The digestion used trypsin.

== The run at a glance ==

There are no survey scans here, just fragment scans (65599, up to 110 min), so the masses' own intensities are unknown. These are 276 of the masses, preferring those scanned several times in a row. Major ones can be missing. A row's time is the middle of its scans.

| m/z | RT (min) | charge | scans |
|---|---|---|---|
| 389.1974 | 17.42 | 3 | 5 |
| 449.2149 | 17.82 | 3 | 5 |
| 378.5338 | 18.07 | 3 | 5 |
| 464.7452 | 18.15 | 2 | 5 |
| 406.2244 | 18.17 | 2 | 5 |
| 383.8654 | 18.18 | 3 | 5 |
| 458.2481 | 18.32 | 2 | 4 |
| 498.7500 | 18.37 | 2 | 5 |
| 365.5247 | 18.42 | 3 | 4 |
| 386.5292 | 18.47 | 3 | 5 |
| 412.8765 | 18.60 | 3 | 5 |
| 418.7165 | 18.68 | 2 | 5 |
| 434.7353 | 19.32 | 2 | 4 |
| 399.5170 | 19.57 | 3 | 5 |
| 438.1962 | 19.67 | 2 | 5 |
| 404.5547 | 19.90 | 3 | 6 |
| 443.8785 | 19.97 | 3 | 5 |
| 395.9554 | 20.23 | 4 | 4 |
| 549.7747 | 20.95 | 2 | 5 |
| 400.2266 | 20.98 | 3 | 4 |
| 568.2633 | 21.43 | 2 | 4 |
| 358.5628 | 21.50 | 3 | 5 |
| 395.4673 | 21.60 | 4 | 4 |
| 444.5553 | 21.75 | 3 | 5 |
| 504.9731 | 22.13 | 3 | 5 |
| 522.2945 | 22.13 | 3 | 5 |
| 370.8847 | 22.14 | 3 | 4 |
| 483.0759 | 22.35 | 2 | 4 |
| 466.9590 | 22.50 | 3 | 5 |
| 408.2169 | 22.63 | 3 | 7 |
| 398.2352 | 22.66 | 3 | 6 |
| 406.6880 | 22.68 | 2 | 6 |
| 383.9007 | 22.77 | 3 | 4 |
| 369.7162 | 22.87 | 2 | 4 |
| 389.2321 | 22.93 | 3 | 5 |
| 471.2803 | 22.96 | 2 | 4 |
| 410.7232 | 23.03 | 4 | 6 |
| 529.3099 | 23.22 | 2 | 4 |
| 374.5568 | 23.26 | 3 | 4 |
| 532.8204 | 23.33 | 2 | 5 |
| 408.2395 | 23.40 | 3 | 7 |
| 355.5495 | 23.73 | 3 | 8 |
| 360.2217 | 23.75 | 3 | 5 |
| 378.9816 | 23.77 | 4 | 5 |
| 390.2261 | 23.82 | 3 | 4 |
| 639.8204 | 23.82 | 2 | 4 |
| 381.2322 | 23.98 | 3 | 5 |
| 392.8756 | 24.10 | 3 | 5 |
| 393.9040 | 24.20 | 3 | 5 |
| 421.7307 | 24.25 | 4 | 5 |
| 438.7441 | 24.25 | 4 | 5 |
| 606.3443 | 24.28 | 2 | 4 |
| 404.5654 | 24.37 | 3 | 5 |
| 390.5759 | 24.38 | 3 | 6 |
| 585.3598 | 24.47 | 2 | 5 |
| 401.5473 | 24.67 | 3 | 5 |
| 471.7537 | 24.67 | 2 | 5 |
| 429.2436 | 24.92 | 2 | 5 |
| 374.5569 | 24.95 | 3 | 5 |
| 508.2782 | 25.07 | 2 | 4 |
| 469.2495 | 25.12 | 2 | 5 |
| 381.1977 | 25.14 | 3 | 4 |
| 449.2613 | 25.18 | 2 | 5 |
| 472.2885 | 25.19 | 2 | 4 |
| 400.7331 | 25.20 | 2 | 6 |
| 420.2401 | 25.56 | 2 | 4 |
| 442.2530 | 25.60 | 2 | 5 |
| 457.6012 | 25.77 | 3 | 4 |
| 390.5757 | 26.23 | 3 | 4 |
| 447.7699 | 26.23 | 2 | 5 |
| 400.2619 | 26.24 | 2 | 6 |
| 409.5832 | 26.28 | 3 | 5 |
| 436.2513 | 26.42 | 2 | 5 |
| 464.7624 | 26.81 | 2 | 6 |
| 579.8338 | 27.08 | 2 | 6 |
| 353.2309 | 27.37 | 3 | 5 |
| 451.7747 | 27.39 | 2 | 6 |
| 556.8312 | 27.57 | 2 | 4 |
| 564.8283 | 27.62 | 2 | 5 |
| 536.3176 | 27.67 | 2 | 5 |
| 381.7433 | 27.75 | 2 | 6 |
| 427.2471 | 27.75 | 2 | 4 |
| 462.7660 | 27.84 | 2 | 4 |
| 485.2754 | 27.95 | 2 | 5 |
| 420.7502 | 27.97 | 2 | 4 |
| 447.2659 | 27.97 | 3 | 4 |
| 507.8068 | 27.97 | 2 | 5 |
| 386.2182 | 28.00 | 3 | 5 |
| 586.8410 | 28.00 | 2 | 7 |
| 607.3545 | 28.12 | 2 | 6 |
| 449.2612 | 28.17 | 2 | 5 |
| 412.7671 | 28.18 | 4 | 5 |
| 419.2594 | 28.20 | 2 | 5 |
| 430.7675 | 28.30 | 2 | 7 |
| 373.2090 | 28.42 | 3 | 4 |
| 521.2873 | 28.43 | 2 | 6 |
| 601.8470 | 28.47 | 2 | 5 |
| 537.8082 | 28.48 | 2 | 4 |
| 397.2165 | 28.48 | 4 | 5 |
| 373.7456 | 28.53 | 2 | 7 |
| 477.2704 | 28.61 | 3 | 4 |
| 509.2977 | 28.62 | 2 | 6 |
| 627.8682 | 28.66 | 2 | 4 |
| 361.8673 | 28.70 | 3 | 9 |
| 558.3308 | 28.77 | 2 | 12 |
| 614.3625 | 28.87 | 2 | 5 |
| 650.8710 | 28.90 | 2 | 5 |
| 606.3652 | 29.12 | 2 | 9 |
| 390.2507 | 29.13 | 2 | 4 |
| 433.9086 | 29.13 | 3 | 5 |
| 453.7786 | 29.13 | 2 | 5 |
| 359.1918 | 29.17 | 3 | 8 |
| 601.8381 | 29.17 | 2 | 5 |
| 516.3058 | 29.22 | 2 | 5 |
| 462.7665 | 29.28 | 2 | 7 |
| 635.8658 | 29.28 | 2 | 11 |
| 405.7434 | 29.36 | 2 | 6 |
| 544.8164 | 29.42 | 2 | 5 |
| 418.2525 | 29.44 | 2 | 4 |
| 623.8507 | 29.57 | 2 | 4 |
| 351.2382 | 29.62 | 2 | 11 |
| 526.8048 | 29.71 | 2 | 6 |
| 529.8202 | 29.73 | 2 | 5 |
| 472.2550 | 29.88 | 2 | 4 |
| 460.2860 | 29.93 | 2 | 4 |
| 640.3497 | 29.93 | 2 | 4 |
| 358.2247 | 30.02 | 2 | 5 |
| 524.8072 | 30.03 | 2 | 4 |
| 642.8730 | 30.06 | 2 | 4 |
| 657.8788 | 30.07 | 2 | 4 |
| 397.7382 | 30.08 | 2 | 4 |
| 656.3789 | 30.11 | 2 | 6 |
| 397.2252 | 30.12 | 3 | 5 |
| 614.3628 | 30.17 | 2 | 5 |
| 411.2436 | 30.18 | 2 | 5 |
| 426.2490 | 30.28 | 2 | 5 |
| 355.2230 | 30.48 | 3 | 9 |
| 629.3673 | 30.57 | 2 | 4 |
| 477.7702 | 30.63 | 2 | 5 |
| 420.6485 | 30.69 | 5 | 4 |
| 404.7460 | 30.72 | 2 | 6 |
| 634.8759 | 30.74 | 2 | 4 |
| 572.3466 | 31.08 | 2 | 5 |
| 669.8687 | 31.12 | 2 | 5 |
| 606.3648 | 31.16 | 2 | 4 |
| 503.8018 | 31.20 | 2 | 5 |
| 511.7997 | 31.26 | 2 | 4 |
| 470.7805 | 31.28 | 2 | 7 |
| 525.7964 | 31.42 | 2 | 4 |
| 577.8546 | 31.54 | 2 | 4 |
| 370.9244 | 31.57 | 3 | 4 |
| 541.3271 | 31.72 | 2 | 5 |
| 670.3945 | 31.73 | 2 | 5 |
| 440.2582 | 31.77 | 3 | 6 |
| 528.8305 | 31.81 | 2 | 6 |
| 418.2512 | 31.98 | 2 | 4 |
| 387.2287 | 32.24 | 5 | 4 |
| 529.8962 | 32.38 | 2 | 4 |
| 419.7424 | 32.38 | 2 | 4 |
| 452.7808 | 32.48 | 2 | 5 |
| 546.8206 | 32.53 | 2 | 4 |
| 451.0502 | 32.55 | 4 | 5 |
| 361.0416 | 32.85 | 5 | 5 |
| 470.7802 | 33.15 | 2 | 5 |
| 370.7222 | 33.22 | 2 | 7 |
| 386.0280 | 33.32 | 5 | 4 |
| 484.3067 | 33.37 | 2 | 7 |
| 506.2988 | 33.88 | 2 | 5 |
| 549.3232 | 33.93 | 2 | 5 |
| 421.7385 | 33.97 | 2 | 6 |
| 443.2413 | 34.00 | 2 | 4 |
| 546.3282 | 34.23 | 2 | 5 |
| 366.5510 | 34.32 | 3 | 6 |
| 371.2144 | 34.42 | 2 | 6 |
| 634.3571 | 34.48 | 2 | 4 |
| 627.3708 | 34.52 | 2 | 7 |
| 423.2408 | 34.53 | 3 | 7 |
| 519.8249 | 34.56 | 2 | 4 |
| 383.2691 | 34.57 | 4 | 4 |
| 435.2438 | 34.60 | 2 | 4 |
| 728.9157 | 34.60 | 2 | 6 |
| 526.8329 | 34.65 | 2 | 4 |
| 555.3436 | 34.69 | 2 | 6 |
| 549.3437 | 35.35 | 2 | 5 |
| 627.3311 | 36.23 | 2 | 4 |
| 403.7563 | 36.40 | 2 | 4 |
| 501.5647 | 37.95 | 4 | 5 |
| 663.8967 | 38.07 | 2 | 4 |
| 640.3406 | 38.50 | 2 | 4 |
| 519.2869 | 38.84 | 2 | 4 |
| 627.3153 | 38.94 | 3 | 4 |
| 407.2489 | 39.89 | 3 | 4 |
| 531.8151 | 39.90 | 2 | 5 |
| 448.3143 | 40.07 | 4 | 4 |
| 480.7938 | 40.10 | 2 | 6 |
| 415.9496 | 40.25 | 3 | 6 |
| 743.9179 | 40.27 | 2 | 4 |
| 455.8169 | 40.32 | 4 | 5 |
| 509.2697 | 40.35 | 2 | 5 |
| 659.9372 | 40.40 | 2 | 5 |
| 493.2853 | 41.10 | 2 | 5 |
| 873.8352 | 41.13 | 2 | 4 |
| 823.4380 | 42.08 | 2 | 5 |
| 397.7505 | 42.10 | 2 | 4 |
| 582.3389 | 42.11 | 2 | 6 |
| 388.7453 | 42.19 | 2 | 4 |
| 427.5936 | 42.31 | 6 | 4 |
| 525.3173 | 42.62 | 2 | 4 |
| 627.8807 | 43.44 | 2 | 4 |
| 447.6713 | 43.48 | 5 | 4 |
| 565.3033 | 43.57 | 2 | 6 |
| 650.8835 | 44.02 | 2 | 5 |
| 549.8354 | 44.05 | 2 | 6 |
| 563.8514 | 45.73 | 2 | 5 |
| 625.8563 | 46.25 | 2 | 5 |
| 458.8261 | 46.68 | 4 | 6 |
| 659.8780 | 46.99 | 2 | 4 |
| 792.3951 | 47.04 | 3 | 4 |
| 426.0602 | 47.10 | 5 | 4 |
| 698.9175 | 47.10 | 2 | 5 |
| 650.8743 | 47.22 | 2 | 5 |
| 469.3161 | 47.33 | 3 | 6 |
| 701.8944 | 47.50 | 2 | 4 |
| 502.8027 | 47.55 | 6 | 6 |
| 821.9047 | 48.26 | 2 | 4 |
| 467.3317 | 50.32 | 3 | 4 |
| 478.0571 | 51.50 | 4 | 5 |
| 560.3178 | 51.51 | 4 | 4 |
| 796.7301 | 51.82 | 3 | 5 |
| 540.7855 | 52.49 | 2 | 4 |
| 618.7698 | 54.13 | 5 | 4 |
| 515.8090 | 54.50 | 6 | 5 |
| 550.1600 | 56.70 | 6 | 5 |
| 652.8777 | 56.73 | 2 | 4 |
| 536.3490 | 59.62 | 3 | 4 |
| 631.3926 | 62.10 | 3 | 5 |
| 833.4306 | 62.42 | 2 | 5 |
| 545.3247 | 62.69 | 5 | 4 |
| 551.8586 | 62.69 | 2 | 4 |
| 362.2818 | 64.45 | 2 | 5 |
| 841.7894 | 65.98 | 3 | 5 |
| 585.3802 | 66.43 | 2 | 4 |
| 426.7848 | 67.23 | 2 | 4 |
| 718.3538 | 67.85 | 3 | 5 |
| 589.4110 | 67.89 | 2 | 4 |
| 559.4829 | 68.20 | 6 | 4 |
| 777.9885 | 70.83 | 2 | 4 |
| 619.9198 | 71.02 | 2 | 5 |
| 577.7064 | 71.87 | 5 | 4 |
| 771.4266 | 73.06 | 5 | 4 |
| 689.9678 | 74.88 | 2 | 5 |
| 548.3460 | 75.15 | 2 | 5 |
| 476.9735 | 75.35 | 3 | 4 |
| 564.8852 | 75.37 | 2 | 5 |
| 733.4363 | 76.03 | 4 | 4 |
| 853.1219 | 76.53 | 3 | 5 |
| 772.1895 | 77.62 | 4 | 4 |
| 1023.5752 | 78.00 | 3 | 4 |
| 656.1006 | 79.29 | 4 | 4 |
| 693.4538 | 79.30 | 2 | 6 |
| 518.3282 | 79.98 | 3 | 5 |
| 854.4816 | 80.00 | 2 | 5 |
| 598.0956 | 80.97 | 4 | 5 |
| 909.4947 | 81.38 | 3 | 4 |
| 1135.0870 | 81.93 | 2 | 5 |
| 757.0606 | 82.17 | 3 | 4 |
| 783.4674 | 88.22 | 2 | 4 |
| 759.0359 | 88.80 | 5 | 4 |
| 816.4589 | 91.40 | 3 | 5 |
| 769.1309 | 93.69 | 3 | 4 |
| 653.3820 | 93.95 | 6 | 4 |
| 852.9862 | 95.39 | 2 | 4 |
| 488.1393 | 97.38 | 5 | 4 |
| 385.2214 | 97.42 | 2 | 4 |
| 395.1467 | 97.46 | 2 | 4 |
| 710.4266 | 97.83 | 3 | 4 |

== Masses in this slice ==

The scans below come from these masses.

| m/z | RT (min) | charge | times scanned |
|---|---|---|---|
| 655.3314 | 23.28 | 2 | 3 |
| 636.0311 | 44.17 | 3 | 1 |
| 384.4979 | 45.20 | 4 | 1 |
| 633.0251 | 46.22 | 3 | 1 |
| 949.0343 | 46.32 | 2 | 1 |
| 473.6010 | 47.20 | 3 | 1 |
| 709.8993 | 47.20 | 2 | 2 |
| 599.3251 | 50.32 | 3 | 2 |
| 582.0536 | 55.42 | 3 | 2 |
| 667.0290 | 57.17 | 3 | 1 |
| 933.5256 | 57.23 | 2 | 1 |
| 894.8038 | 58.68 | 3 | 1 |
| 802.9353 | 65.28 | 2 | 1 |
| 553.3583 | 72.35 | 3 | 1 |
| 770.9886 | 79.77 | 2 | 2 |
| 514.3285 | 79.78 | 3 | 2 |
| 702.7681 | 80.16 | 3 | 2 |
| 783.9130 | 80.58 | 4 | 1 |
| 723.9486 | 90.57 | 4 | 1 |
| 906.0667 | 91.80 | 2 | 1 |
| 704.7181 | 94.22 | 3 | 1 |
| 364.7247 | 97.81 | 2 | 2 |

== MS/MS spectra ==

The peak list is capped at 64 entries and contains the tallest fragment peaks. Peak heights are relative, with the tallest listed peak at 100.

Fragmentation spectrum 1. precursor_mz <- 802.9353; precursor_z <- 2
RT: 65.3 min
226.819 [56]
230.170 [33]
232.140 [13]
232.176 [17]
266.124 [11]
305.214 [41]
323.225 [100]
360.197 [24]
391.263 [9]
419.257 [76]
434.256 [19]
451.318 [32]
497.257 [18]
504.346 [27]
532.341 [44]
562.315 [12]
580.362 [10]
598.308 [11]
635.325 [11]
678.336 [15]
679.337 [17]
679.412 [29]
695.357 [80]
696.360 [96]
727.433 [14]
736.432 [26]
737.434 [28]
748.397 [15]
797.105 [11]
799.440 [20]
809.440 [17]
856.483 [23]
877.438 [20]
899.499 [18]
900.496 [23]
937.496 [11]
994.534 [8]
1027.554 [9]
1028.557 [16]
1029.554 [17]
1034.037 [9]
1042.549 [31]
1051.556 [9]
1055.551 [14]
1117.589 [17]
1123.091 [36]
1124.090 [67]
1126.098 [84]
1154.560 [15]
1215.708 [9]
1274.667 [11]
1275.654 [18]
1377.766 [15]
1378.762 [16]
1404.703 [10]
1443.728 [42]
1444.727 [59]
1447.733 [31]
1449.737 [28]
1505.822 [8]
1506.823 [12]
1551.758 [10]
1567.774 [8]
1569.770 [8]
Assigned peaks:
305.214  intact tag
434.256  b1
451.318  y1
562.315  b2
580.362  y2
727.433  y3
748.397  b3
856.483  y4
877.438  b4
1042.549  y5
First choice: [TMTpro]-EQWEFEK[TMTpro] picked at isotope +1
Confidence: 75%

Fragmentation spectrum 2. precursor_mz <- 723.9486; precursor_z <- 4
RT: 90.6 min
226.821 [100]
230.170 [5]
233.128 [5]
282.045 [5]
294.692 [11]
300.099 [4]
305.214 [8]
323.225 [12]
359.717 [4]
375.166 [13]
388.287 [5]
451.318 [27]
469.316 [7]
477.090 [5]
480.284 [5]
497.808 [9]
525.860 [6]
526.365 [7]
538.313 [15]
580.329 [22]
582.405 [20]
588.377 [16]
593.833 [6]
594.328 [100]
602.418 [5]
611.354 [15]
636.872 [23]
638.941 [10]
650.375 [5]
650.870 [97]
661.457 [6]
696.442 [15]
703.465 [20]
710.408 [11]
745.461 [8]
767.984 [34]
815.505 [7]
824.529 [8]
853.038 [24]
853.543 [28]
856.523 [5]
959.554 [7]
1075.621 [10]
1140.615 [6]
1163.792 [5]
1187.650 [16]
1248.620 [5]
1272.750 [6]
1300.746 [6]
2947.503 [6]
Assigned peaks:
294.692  y2^2+
305.214  intact tag
375.166  internal PYN
451.318  y1
469.316  b3^2+
525.860  b4^2+
526.365  b4^2+ iso1
538.313  y6^2+
582.405  b5^2+
588.377  y2
638.941  b6^2+
703.465  b7^2+
767.984  b8^2+
815.505  y4
824.529  b9^2+
853.038  b10^2+
853.543  b10^2+ iso1
1075.621  y6
1163.792  b5
First choice: [TMTpro]-K[TMTpro]VTIILEELGLPYNLHK[TMTpro]
Confidence: 99%

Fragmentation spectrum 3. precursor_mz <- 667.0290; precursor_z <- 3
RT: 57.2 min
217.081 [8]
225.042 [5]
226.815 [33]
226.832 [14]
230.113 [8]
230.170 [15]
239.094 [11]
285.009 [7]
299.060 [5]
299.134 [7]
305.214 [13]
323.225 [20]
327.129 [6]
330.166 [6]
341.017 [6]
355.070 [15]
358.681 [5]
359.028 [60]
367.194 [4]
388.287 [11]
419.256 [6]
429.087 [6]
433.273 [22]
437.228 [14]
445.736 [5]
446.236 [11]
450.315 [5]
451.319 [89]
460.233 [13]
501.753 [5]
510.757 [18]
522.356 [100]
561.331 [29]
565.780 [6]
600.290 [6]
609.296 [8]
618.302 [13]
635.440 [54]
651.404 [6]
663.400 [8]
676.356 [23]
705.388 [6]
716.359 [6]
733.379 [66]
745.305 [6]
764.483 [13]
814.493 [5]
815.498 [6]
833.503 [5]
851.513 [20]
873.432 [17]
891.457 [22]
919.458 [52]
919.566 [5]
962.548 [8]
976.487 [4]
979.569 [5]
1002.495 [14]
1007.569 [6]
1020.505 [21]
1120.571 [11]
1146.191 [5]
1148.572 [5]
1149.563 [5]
Assigned peaks:
217.081  internal SE
230.113  internal TQ
305.214  intact tag
330.166  internal SEL
433.273  b1
451.319  y1
522.356  y2
561.331  b2
635.440  y3
676.356  b3
705.388  a4
716.359  b4-NH3
733.379  b4
764.483  y4
833.503  y5-H2O
851.513  y5
891.457  a5
919.458  b5
962.548  y6-NH3
979.569  y6
1002.495  b6-H2O
1020.505  b6
1120.571  a7
1148.572  b7
First choice: [TMTpro]-QQN[Deamidated]GWTQSELAK[TMTpro]
Confidence: 99%

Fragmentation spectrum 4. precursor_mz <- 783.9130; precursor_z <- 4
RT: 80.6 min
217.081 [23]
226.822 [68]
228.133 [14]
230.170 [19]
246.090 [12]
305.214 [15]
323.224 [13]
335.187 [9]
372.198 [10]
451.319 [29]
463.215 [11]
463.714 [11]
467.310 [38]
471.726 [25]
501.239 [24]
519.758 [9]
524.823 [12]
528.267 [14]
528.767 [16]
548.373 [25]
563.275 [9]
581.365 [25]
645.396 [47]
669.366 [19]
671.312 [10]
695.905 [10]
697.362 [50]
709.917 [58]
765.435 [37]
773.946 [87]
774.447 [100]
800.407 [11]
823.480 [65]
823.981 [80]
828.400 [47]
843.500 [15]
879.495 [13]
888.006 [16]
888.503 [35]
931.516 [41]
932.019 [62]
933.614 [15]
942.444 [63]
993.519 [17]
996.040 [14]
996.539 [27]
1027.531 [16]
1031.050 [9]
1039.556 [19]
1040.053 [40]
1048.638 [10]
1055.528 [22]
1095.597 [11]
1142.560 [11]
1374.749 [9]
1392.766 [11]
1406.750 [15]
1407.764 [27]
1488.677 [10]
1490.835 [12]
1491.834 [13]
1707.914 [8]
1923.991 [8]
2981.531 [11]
Assigned peaks:
217.081  internal SE
228.133  internal NL
246.090  internal MN
305.214  intact tag
372.198  b3
463.215  b8-NH3^2+
463.714  b8-NH3^2+ iso1
467.310  y5^2+
471.726  b8^2+
501.239  b4
519.758  b9-NH3^2+
524.823  y6^2+
528.267  b9^2+
528.767  b9^2+ iso1
563.275  b10-NH3^2+
581.365  y7^2+
645.396  y8^2+
669.366  a6
671.312  b12-NH3^2+
697.362  b6
709.917  y9^2+
765.435  y10-NH3^2+
773.946  y10^2+
774.447  y10^2+ iso1
800.407  a7
823.480  y11^2+
823.981  y11^2+ iso1
828.400  b7
879.495  y12-NH3^2+
888.006  y12^2+
931.516  y13^2+
932.019  y13^2+ iso1
933.614  y5
942.444  b8
996.040  y14^2+
996.539  y14^2+ iso1
1027.531  a9
1031.050  y15-NH3^2+
1039.556  y15^2+
1040.053  y15^2+ iso1
1048.638  y6
1055.528  b9
1142.560  b10
First choice: TNREPVMNLSESEVQEQLDNLVK[TMTpro]R
Confidence: 99%

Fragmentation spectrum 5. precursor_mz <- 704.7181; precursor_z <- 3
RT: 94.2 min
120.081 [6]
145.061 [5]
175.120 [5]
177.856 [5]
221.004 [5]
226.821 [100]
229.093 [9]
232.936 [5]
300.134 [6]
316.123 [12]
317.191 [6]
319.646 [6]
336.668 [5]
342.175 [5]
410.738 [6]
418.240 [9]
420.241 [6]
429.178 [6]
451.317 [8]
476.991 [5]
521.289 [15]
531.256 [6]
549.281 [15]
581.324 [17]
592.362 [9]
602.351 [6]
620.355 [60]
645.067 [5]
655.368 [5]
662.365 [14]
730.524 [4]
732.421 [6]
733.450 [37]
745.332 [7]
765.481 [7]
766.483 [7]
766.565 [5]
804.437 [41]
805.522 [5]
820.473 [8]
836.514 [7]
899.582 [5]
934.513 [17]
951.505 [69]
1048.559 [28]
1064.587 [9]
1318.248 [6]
Assigned peaks:
120.081  Imm-F
145.061  internal SG
175.120  y1
229.093  internal GGN
316.123  internal SGGN
317.191  y3
342.175  internal GGNI
418.240  y4
420.241  b1
521.289  b2
549.281  y5
592.362  a3
602.351  b3-H2O
620.355  b3
662.365  y6
804.437  y8
820.473  b5
934.513  b7
951.505  y9
1048.559  b8
1064.587  y10
First choice: [TMTpro]-DTVLSGGNIFAALMTAAR
Confidence: 99%

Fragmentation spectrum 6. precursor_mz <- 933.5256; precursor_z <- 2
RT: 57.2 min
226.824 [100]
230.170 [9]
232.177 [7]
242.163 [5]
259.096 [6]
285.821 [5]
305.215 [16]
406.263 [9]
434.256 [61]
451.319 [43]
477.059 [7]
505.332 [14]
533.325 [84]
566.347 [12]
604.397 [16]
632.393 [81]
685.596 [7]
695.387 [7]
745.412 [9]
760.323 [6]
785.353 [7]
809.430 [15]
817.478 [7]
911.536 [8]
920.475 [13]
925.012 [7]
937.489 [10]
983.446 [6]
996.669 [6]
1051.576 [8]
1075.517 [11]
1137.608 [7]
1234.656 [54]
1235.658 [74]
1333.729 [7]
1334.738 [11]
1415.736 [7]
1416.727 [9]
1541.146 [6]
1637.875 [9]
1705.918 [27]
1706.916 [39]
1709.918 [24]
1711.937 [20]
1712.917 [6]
Assigned peaks:
305.215  intact tag
406.263  a1
434.256  b1
451.319  y1
505.332  a2
533.325  b2
566.347  y2
604.397  a3
632.393  b3
695.387  y3
809.430  y4
925.012  prec-NH3^2+
937.489  y5
1137.608  y7
1234.656  y8
1235.658  y8 iso1
1333.729  y9
1334.738  y9 iso1
1415.736  b10
First choice: [TMTpro]-EVVPSIQNEDK[TMTpro]
Confidence: 99%

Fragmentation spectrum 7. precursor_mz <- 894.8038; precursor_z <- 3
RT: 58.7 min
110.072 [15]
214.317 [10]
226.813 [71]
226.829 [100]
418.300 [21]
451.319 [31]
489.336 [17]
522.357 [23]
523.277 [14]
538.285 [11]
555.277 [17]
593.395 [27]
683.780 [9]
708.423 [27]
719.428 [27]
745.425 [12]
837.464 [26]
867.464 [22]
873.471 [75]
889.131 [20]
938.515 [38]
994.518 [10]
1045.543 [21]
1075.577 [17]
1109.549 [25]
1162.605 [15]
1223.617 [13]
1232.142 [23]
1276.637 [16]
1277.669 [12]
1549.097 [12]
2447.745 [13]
Assigned peaks:
110.072  Imm-H
418.300  b1
451.319  y1
489.336  b2
522.357  y2
538.285  y7^2+
593.395  y3
708.423  y4
719.428  b4
837.464  y5
873.471  prec-CH4SO^3+
889.131  prec-NH3^3+
938.515  y6
994.518  b7
1075.577  y7
1109.549  b8
1162.605  y8
1276.637  y9
First choice: [TMTpro]-LATEM[Oxidation]GADLAINSHTEDAAK[TMTpro]
Confidence: 99%

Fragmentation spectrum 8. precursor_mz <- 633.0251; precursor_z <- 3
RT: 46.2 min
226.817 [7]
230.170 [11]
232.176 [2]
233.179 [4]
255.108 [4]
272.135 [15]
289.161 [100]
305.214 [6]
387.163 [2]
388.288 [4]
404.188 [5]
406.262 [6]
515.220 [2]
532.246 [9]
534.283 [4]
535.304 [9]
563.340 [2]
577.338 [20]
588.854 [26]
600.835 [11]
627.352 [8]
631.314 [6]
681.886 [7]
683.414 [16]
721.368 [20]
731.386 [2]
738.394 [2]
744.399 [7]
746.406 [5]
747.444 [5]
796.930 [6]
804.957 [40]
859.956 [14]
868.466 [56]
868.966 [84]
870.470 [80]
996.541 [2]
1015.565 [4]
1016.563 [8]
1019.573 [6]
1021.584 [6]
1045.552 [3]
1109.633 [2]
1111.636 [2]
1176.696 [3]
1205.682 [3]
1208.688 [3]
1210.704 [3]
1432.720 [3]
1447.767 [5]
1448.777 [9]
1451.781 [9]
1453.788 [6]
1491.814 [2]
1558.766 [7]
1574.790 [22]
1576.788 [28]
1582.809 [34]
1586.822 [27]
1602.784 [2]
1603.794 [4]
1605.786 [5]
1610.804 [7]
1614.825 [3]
Assigned peaks:
272.135  y2-NH3
289.161  y2
305.214  intact tag
387.163  y3-NH3
404.188  y3
406.262  b1
515.220  y4-NH3
532.246  y4
535.304  b2
577.338  b5^2+
588.854  y7^2+
627.352  prec-NH3^3+
631.314  y5
681.886  y9^2+
683.414  b7^2+
721.368  b4
744.399  y6
746.406  y10^2+
747.444  b8^2+
804.957  b9^2+
1176.696  y7
1491.814  y10
First choice: [TMTpro]-TEADK[TMTpro]LVQDNR
Confidence: 99%

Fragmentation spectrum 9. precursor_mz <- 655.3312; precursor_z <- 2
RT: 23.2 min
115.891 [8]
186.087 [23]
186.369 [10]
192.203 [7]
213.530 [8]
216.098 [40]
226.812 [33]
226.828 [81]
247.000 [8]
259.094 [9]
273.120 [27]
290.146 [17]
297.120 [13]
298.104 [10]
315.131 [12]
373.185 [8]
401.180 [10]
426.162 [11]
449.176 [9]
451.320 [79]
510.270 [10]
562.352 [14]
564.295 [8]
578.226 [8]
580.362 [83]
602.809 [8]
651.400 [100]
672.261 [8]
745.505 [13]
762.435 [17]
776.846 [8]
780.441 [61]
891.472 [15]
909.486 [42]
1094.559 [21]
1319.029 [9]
Assigned peaks:
186.087  internal QG
216.098  b2
259.094  internal EE
273.120  b3
297.120  internal GQE-H2O
315.131  internal GQE
373.185  a4
401.180  b4
451.320  y1
510.270  y6-H2O^2+
562.352  y2-H2O
580.362  y2
602.809  y8-H2O^2+
651.400  y3
762.435  y4-H2O
780.441  y4
891.472  y5-H2O
909.486  y5
1094.559  y7
First choice: SQGQEEAEK[TMTpro]
Confidence: 99%

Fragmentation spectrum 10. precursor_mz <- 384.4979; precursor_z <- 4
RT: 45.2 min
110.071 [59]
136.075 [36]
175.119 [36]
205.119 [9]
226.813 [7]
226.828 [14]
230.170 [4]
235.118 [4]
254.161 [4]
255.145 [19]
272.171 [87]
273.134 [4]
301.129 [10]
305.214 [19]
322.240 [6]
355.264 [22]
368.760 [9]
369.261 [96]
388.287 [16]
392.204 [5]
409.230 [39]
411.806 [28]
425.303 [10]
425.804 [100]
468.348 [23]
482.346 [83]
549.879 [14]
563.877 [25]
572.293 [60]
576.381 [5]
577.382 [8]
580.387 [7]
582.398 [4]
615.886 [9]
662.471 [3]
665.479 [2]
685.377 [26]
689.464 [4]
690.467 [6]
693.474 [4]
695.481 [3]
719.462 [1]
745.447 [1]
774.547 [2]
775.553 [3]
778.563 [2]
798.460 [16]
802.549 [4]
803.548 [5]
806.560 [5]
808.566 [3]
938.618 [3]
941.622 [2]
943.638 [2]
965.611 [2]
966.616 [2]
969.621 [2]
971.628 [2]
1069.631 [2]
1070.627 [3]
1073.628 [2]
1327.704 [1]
Assigned peaks:
110.071  Imm-H
136.075  Imm-Y
175.119  y1
205.119  y3^2+
235.118  internal HP
254.161  y2-H2O
255.145  y2-NH3
272.171  y2
273.134  internal YH-CO
301.129  internal YH
305.214  intact tag
369.261  b1^2+
392.204  y3-NH3
409.230  y3
425.804  b2^2+
482.346  b3^2+
563.877  b4^2+
572.293  y4
685.377  y5
798.460  y6
First choice: [TMTpro]-K[TMTpro]LLYHPR
Confidence: 99%

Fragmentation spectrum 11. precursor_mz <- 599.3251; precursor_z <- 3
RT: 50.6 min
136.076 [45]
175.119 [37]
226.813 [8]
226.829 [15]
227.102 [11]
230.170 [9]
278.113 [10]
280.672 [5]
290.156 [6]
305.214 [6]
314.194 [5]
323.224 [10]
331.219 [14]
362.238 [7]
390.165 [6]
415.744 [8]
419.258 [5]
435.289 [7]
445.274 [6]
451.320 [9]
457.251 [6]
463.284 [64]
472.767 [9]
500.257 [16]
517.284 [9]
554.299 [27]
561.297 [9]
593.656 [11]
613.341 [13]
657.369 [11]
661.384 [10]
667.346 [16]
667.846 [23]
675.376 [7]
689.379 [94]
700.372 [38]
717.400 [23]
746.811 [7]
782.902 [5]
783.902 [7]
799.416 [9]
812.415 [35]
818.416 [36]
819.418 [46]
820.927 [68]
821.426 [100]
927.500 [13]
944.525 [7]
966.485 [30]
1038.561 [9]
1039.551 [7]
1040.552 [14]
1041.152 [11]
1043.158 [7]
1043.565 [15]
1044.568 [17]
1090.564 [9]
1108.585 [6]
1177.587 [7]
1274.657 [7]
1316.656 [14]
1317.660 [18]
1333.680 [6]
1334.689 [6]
Assigned peaks:
136.076  Imm-Y
175.119  y1
227.102  internal PE
278.113  internal YN
305.214  intact tag
314.194  y2-NH3
331.219  y2
362.238  b1
390.165  internal PEY
415.744  y7^2+
435.289  a2
445.274  b2-H2O
463.284  b2
472.767  y8^2+
500.257  y4-NH3
517.284  y4
554.299  y9^2+
593.656  prec-NH3^3+
613.341  y5-NH3
661.384  a4
667.346  y11^2+
667.846  y11^2+ iso1
689.379  b4
700.372  y6-NH3
717.400  y6
927.500  y8-NH3
944.525  y8
966.485  b6
1090.564  y9-NH3
1316.656  y11-NH3
1317.660  y11-NH3 iso1
1333.680  y11
1334.689  y11 iso1
First choice: [TMTpro]-GTPEYNISLGERR
Confidence: 99%

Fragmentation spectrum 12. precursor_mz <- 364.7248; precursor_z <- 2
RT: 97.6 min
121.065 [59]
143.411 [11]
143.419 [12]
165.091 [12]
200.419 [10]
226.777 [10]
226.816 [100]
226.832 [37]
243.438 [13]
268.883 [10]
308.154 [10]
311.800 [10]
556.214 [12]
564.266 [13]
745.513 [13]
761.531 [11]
Assigned peaks: none made
First choice: no peptide assigned

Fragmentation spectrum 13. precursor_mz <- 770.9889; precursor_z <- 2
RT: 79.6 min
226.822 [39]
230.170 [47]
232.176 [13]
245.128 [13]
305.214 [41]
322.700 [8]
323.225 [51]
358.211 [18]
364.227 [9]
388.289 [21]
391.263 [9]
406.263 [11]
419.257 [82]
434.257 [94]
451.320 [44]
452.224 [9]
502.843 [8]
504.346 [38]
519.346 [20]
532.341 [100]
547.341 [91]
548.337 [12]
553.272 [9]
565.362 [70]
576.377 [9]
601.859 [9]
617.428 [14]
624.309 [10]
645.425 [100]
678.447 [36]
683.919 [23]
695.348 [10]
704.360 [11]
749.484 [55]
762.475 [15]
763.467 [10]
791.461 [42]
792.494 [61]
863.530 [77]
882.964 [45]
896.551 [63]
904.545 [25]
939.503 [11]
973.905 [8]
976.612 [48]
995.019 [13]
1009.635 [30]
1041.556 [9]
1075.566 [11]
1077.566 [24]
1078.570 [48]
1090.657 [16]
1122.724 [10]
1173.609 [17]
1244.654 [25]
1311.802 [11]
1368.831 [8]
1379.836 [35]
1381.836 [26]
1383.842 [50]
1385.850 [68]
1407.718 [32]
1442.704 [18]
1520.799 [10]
Assigned peaks:
305.214  intact tag
391.263  a1
419.257  b1
451.320  y1
504.346  a2
532.341  b2
548.337  y2-NH3
565.362  y2
617.428  a3
645.425  b3
678.447  y3
749.484  y4
762.475  prec-NH3^2+
792.494  b4
863.530  b5
896.551  y5
976.612  b6
1009.635  y6
1090.657  b7
1122.724  y7
First choice: [TMTpro]-NIIFAINK[TMTpro]
Confidence: 99%

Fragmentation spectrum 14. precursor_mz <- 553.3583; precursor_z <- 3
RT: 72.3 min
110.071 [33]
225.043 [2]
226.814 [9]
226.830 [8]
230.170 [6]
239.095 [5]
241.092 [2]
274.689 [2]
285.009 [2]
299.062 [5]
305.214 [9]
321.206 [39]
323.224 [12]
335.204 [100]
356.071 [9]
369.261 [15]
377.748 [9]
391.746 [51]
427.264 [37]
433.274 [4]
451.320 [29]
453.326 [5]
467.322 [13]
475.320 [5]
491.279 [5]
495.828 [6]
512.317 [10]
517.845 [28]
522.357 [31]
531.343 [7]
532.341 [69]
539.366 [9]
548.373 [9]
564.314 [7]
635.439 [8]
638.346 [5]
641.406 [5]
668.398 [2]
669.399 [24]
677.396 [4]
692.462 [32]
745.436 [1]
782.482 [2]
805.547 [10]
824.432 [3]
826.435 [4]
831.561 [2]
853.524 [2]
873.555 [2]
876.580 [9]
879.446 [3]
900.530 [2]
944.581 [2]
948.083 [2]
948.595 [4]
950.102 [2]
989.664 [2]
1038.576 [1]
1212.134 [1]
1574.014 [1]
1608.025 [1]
Assigned peaks:
110.071  Imm-H
305.214  intact tag
335.204  b4^2+
391.746  b5^2+
427.264  b6^2+
451.320  y1
475.320  b2
512.317  b8^2+
522.357  y2
532.341  b3
635.439  y3
641.406  a4
669.399  b4
692.462  y4
782.482  b5
805.547  y5
853.524  b6
876.580  y6
948.595  b7-H2O
989.664  y7
First choice: [TMTpro]-GLGHLALGLAK[TMTpro]
Confidence: 99%

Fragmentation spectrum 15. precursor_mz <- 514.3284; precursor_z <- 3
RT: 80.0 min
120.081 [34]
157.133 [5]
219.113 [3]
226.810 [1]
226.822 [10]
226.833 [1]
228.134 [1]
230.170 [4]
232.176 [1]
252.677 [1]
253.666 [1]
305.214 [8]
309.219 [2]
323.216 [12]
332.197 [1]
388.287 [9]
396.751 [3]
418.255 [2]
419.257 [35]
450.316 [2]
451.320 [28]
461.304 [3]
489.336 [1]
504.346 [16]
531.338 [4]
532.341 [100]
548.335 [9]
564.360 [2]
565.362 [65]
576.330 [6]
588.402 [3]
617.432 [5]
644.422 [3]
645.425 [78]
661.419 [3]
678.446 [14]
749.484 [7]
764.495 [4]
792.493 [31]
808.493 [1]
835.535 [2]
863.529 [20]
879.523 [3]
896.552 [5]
The same neutral mass as scan 13, in a different charge state and at about the same time. Shared peaks include scan 13's b3, b4, b5, y1, y2, y3, y4 and y5.
Assigned peaks:
120.081  Imm-F
219.113  internal FA
228.134  internal IN
305.214  intact tag
332.197  internal IFA
419.257  b1
451.320  y1
504.346  a2
532.341  b2
548.335  y2-NH3
565.362  y2
617.432  a3
645.425  b3
661.419  y3-NH3
678.446  y3
749.484  y4
764.495  a4
792.493  b4
835.535  a5
863.529  b5
879.523  y5-NH3
896.552  y5
First choice: [TMTpro]-NIIFAINK[TMTpro]
Confidence: 99%

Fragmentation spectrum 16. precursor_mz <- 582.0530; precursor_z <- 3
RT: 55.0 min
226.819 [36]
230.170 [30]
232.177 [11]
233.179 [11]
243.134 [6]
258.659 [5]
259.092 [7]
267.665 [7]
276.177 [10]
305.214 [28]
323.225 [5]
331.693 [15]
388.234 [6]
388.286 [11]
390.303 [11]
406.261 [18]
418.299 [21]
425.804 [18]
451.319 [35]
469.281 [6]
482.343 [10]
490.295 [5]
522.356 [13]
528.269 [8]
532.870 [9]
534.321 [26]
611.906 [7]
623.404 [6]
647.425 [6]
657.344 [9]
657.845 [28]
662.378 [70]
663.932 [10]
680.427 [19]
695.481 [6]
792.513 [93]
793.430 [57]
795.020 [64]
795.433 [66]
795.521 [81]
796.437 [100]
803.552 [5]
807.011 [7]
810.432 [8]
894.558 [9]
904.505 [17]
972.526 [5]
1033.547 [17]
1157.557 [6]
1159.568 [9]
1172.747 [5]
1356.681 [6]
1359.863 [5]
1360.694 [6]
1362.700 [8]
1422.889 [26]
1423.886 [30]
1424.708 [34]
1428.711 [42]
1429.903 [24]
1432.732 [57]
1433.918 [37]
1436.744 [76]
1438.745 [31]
Assigned peaks:
305.214  intact tag
390.303  a1
418.299  b1
425.804  b2^2+
451.319  y1
482.343  b3^2+
522.356  y2
532.870  b4^2+
611.906  b6^2+
623.404  y3
647.425  b7^2+
663.932  y7^2+
680.427  y4
894.558  y6
First choice: [TMTpro]-IK[TMTpro]ITGTAK[TMTpro]
Confidence: 90%

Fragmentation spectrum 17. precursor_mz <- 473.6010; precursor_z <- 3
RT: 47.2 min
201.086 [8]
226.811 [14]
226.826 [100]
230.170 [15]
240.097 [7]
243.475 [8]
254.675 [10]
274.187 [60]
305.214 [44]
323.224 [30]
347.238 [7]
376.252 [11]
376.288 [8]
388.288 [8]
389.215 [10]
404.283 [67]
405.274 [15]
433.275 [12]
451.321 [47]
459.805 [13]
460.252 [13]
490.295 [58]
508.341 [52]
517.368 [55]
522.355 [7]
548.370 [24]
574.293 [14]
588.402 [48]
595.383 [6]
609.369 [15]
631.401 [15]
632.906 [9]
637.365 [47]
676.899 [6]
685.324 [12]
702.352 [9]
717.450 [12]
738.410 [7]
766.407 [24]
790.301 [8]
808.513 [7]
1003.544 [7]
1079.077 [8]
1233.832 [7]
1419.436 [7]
Assigned peaks:
274.187  y2
305.214  intact tag
376.288  a1
389.215  y3
404.283  b1
460.252  y4
517.368  b2
574.293  y5
588.402  b3
685.324  y6-NH3
702.352  y6
717.450  b4
First choice: [TMTpro]-VLAEQNADVR
Confidence: 99%

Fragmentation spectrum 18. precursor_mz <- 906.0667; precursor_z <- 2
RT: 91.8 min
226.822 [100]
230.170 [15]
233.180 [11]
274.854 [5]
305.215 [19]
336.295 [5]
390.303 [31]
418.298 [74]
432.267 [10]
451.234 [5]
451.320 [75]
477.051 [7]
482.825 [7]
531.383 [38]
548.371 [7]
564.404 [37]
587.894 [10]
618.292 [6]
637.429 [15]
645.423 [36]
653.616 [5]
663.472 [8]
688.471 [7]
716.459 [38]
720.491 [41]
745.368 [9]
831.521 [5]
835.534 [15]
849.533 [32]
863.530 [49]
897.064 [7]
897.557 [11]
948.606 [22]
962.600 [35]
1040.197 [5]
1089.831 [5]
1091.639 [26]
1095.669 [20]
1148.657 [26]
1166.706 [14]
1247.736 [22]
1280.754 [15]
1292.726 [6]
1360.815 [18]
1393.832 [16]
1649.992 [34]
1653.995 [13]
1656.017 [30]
Assigned peaks:
305.215  intact tag
390.303  a1
418.298  b1
451.320  y1
531.383  b2
564.404  y2
645.423  b3
663.472  y3
688.471  a4
716.459  b4
720.491  y4
831.521  y5-H2O
835.534  a5
849.533  y5
863.530  b5
897.064  prec-H2O^2+
897.557  prec-NH3^2+
948.606  y6
962.600  b6
1091.639  b7
1095.669  y7
1148.657  b8
1166.706  y8
1247.736  b9
1280.754  y9
1360.815  b10
1393.832  y10
First choice: [TMTpro]-LINAFVEGVIK[TMTpro]
Confidence: 99%

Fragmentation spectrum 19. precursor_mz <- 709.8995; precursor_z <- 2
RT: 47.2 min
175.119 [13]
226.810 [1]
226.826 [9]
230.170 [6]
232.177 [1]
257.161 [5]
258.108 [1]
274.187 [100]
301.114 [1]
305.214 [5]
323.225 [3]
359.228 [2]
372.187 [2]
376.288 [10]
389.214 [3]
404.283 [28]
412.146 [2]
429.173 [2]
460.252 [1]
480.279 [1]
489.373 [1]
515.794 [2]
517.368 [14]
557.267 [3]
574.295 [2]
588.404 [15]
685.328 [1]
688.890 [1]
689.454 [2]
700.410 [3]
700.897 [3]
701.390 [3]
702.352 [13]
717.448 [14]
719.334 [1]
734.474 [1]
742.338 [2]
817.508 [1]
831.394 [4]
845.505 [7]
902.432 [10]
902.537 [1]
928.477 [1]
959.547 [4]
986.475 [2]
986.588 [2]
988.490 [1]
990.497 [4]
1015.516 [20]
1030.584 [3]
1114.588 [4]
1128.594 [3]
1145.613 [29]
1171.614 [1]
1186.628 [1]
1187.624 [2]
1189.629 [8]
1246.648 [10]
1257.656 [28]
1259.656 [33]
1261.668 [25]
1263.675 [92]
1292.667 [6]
The same neutral mass as scan 17, in a different charge state and at about the same time. The peaks in common include that scan's b2, b3, b4, y2, y3, y4, y5 and y6.
Assigned peaks:
175.119  y1
257.161  y2-NH3
258.108  internal EQ
274.187  y2
301.114  internal NAD
305.214  intact tag
372.187  y3-NH3
376.288  a1
389.214  y3
404.283  b1
429.173  internal QNAD
460.252  y4
489.373  a2
517.368  b2
557.267  y5-NH3
574.295  y5
588.404  b3
685.328  y6-NH3
689.454  a4
700.897  prec-H2O^2+
701.390  prec-NH3^2+
702.352  y6
717.448  b4
817.508  a5
831.394  y7
845.505  b5
902.432  y8
959.547  b6
1015.516  y9
1030.584  b7
1128.594  b8-NH3
1145.613  b8
First choice: [TMTpro]-VLAEQNADVR
Confidence: 99%

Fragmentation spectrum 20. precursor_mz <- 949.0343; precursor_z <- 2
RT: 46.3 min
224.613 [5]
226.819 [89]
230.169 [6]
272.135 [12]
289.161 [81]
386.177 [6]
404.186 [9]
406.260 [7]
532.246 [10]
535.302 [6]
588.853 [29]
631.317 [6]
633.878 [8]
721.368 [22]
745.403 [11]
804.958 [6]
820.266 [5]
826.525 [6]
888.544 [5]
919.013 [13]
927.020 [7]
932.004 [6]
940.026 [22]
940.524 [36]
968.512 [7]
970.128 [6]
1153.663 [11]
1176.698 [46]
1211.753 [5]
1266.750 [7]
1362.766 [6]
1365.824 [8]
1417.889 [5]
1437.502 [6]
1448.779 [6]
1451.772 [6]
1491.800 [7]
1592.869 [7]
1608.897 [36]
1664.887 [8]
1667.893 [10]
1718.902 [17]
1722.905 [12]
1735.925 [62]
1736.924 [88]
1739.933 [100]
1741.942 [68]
The same neutral mass as scan 8, in a different charge state and at about the same time. Shared peaks include that scan's b9^2+, y2, y3, y4, y5, y7, y7^2+ and y10.
Assigned peaks:
272.135  y2-NH3
289.161  y2
386.177  y3-H2O
404.186  y3
406.260  b1
532.246  y4
535.302  b2
588.853  y7^2+
631.317  y5
633.878  b6^2+
721.368  b4
804.958  b9^2+
940.026  prec-H2O^2+
940.524  prec-NH3^2+
1153.663  b5
1176.698  y7
1266.750  b6
1362.766  y9
1365.824  b7
1491.800  y10
1608.897  b9
First choice: [TMTpro]-TEADK[TMTpro]LVQDNR
Confidence: 99%

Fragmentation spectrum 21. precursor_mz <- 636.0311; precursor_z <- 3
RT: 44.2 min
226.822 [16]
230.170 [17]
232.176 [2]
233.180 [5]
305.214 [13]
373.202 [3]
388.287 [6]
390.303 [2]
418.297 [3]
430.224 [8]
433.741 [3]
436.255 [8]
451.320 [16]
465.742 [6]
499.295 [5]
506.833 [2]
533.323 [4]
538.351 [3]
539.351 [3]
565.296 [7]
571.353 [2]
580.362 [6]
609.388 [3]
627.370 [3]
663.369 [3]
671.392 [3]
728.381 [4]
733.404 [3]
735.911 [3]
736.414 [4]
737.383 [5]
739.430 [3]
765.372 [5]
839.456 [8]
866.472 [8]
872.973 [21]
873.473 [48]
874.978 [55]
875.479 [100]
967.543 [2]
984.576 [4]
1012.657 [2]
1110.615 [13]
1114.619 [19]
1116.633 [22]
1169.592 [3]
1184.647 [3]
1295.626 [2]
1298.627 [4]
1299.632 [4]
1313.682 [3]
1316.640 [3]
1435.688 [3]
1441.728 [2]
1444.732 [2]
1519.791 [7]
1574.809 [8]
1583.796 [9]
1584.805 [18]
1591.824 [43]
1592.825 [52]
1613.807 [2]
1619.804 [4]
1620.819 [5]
Assigned peaks:
305.214  intact tag
436.255  b1
451.320  y1
506.833  y3^2+
565.296  b2
571.353  y4^2+
580.362  y2
671.392  y6^2+
728.381  b7^2+
735.911  y7^2+
736.414  y7^2+ iso1
765.372  b4
1012.657  y3
First choice: [TMTpro]-MEAEEK[TMTpro]EK[TMTpro]
Confidence: 90%

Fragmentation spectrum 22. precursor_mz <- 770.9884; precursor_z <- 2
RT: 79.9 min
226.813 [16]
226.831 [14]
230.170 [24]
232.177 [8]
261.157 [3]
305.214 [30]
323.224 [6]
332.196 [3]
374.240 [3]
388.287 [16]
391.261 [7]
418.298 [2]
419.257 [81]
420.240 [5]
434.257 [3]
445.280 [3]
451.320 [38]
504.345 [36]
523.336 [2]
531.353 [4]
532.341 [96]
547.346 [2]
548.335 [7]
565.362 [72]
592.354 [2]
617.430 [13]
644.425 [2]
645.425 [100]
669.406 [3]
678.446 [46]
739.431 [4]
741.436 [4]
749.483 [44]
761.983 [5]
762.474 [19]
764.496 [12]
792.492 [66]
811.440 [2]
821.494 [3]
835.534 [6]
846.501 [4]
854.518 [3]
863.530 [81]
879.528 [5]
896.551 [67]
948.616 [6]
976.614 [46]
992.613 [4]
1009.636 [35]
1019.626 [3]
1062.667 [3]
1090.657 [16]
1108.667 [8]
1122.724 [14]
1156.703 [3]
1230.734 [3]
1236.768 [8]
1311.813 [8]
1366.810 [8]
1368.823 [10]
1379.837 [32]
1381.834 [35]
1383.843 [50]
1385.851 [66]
The same precursor as scan 13 and at about the same time. Shared peaks include scan 13's b7, y1, y2, y3, y4, y5, y6 and y7.
Assigned peaks:
261.157  internal IF
305.214  intact tag
332.196  internal IFA
391.261  a1
419.257  b1
445.280  internal IIFA
451.320  y1
504.345  a2
532.341  b2
548.335  y2-NH3
565.362  y2
617.430  a3
645.425  b3
678.446  y3
749.483  y4
761.983  prec-H2O^2+
762.474  prec-NH3^2+
764.496  a4
792.492  b4
835.534  a5
846.501  b5-NH3
863.530  b5
879.528  y5-NH3
896.551  y5
948.616  a6
976.614  b6
992.613  y6-NH3
1009.636  y6
1062.667  a7
1090.657  b7
1122.724  y7
First choice: [TMTpro]-NIIFAINK[TMTpro]
Confidence: 99%

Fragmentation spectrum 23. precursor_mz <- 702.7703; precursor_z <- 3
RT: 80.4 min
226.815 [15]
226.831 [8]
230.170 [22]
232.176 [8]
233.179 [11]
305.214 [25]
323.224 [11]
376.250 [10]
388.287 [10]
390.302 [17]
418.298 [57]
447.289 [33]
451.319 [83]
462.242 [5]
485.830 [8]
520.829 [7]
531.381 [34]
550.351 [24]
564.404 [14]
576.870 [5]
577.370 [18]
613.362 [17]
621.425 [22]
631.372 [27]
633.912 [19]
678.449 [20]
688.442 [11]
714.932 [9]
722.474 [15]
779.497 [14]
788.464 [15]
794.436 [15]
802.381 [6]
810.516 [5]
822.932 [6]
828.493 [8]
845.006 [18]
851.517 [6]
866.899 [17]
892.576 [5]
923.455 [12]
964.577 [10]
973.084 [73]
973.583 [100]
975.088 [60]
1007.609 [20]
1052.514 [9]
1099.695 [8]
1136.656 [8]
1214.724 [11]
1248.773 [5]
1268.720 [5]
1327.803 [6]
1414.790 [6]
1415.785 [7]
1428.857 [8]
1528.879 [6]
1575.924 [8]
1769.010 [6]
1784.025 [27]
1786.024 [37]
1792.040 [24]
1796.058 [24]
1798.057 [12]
Assigned peaks:
305.214  intact tag
390.302  a1
418.298  b1
451.319  y1
485.830  y3^2+
531.381  b2
550.351  y4^2+
678.449  b3
714.932  y7^2+
779.497  b4
788.464  y8^2+
828.493  b9^2+
845.006  y9^2+
892.576  b5
1007.609  b6
1099.695  y4
1136.656  b7
1214.724  y5
1327.803  y6
1428.857  y7
1575.924  y8
First choice: [TMTpro]-LIFTLDESK[TMTpro]K[TMTpro]
Confidence: 99%

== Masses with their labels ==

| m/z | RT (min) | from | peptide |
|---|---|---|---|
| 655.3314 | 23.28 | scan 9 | SQGQEEAEK[TMTpro] |
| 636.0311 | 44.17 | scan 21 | [TMTpro]-MEAEEK[TMTpro]EK[TMTpro] |
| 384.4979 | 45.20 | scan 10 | [TMTpro]-K[TMTpro]LLYHPR |
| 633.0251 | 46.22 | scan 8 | [TMTpro]-TEADK[TMTpro]LVQDNR |
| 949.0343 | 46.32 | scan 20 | [TMTpro]-TEADK[TMTpro]LVQDNR |
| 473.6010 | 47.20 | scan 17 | [TMTpro]-VLAEQNADVR |
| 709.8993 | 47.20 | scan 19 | [TMTpro]-VLAEQNADVR |
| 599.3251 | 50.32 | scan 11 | [TMTpro]-GTPEYNISLGERR |
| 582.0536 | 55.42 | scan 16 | [TMTpro]-IK[TMTpro]ITGTAK[TMTpro] |
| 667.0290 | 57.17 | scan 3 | [TMTpro]-QQN[Deamidated]GWTQSELAK[TMTpro] |
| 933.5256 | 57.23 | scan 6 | [TMTpro]-EVVPSIQNEDK[TMTpro] |
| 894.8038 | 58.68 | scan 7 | [TMTpro]-LATEM[Oxidation]GADLAINSHTEDAAK[TMTpro] |
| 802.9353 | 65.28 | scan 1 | [TMTpro]-EQWEFEK[TMTpro] picked at isotope +1 (uncertain) |
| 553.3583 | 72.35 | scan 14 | [TMTpro]-GLGHLALGLAK[TMTpro] |
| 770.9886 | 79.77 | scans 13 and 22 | [TMTpro]-NIIFAINK[TMTpro] |
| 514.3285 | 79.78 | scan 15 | [TMTpro]-NIIFAINK[TMTpro] |
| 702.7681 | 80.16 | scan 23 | [TMTpro]-LIFTLDESK[TMTpro]K[TMTpro] |
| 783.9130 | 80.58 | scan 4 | TNREPVMNLSESEVQEQLDNLVK[TMTpro]R |
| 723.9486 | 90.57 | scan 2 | [TMTpro]-K[TMTpro]VTIILEELGLPYNLHK[TMTpro] |
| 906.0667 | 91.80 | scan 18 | [TMTpro]-LINAFVEGVIK[TMTpro] |
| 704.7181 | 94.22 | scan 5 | [TMTpro]-DTVLSGGNIFAALMTAAR |
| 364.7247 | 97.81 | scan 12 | not assigned |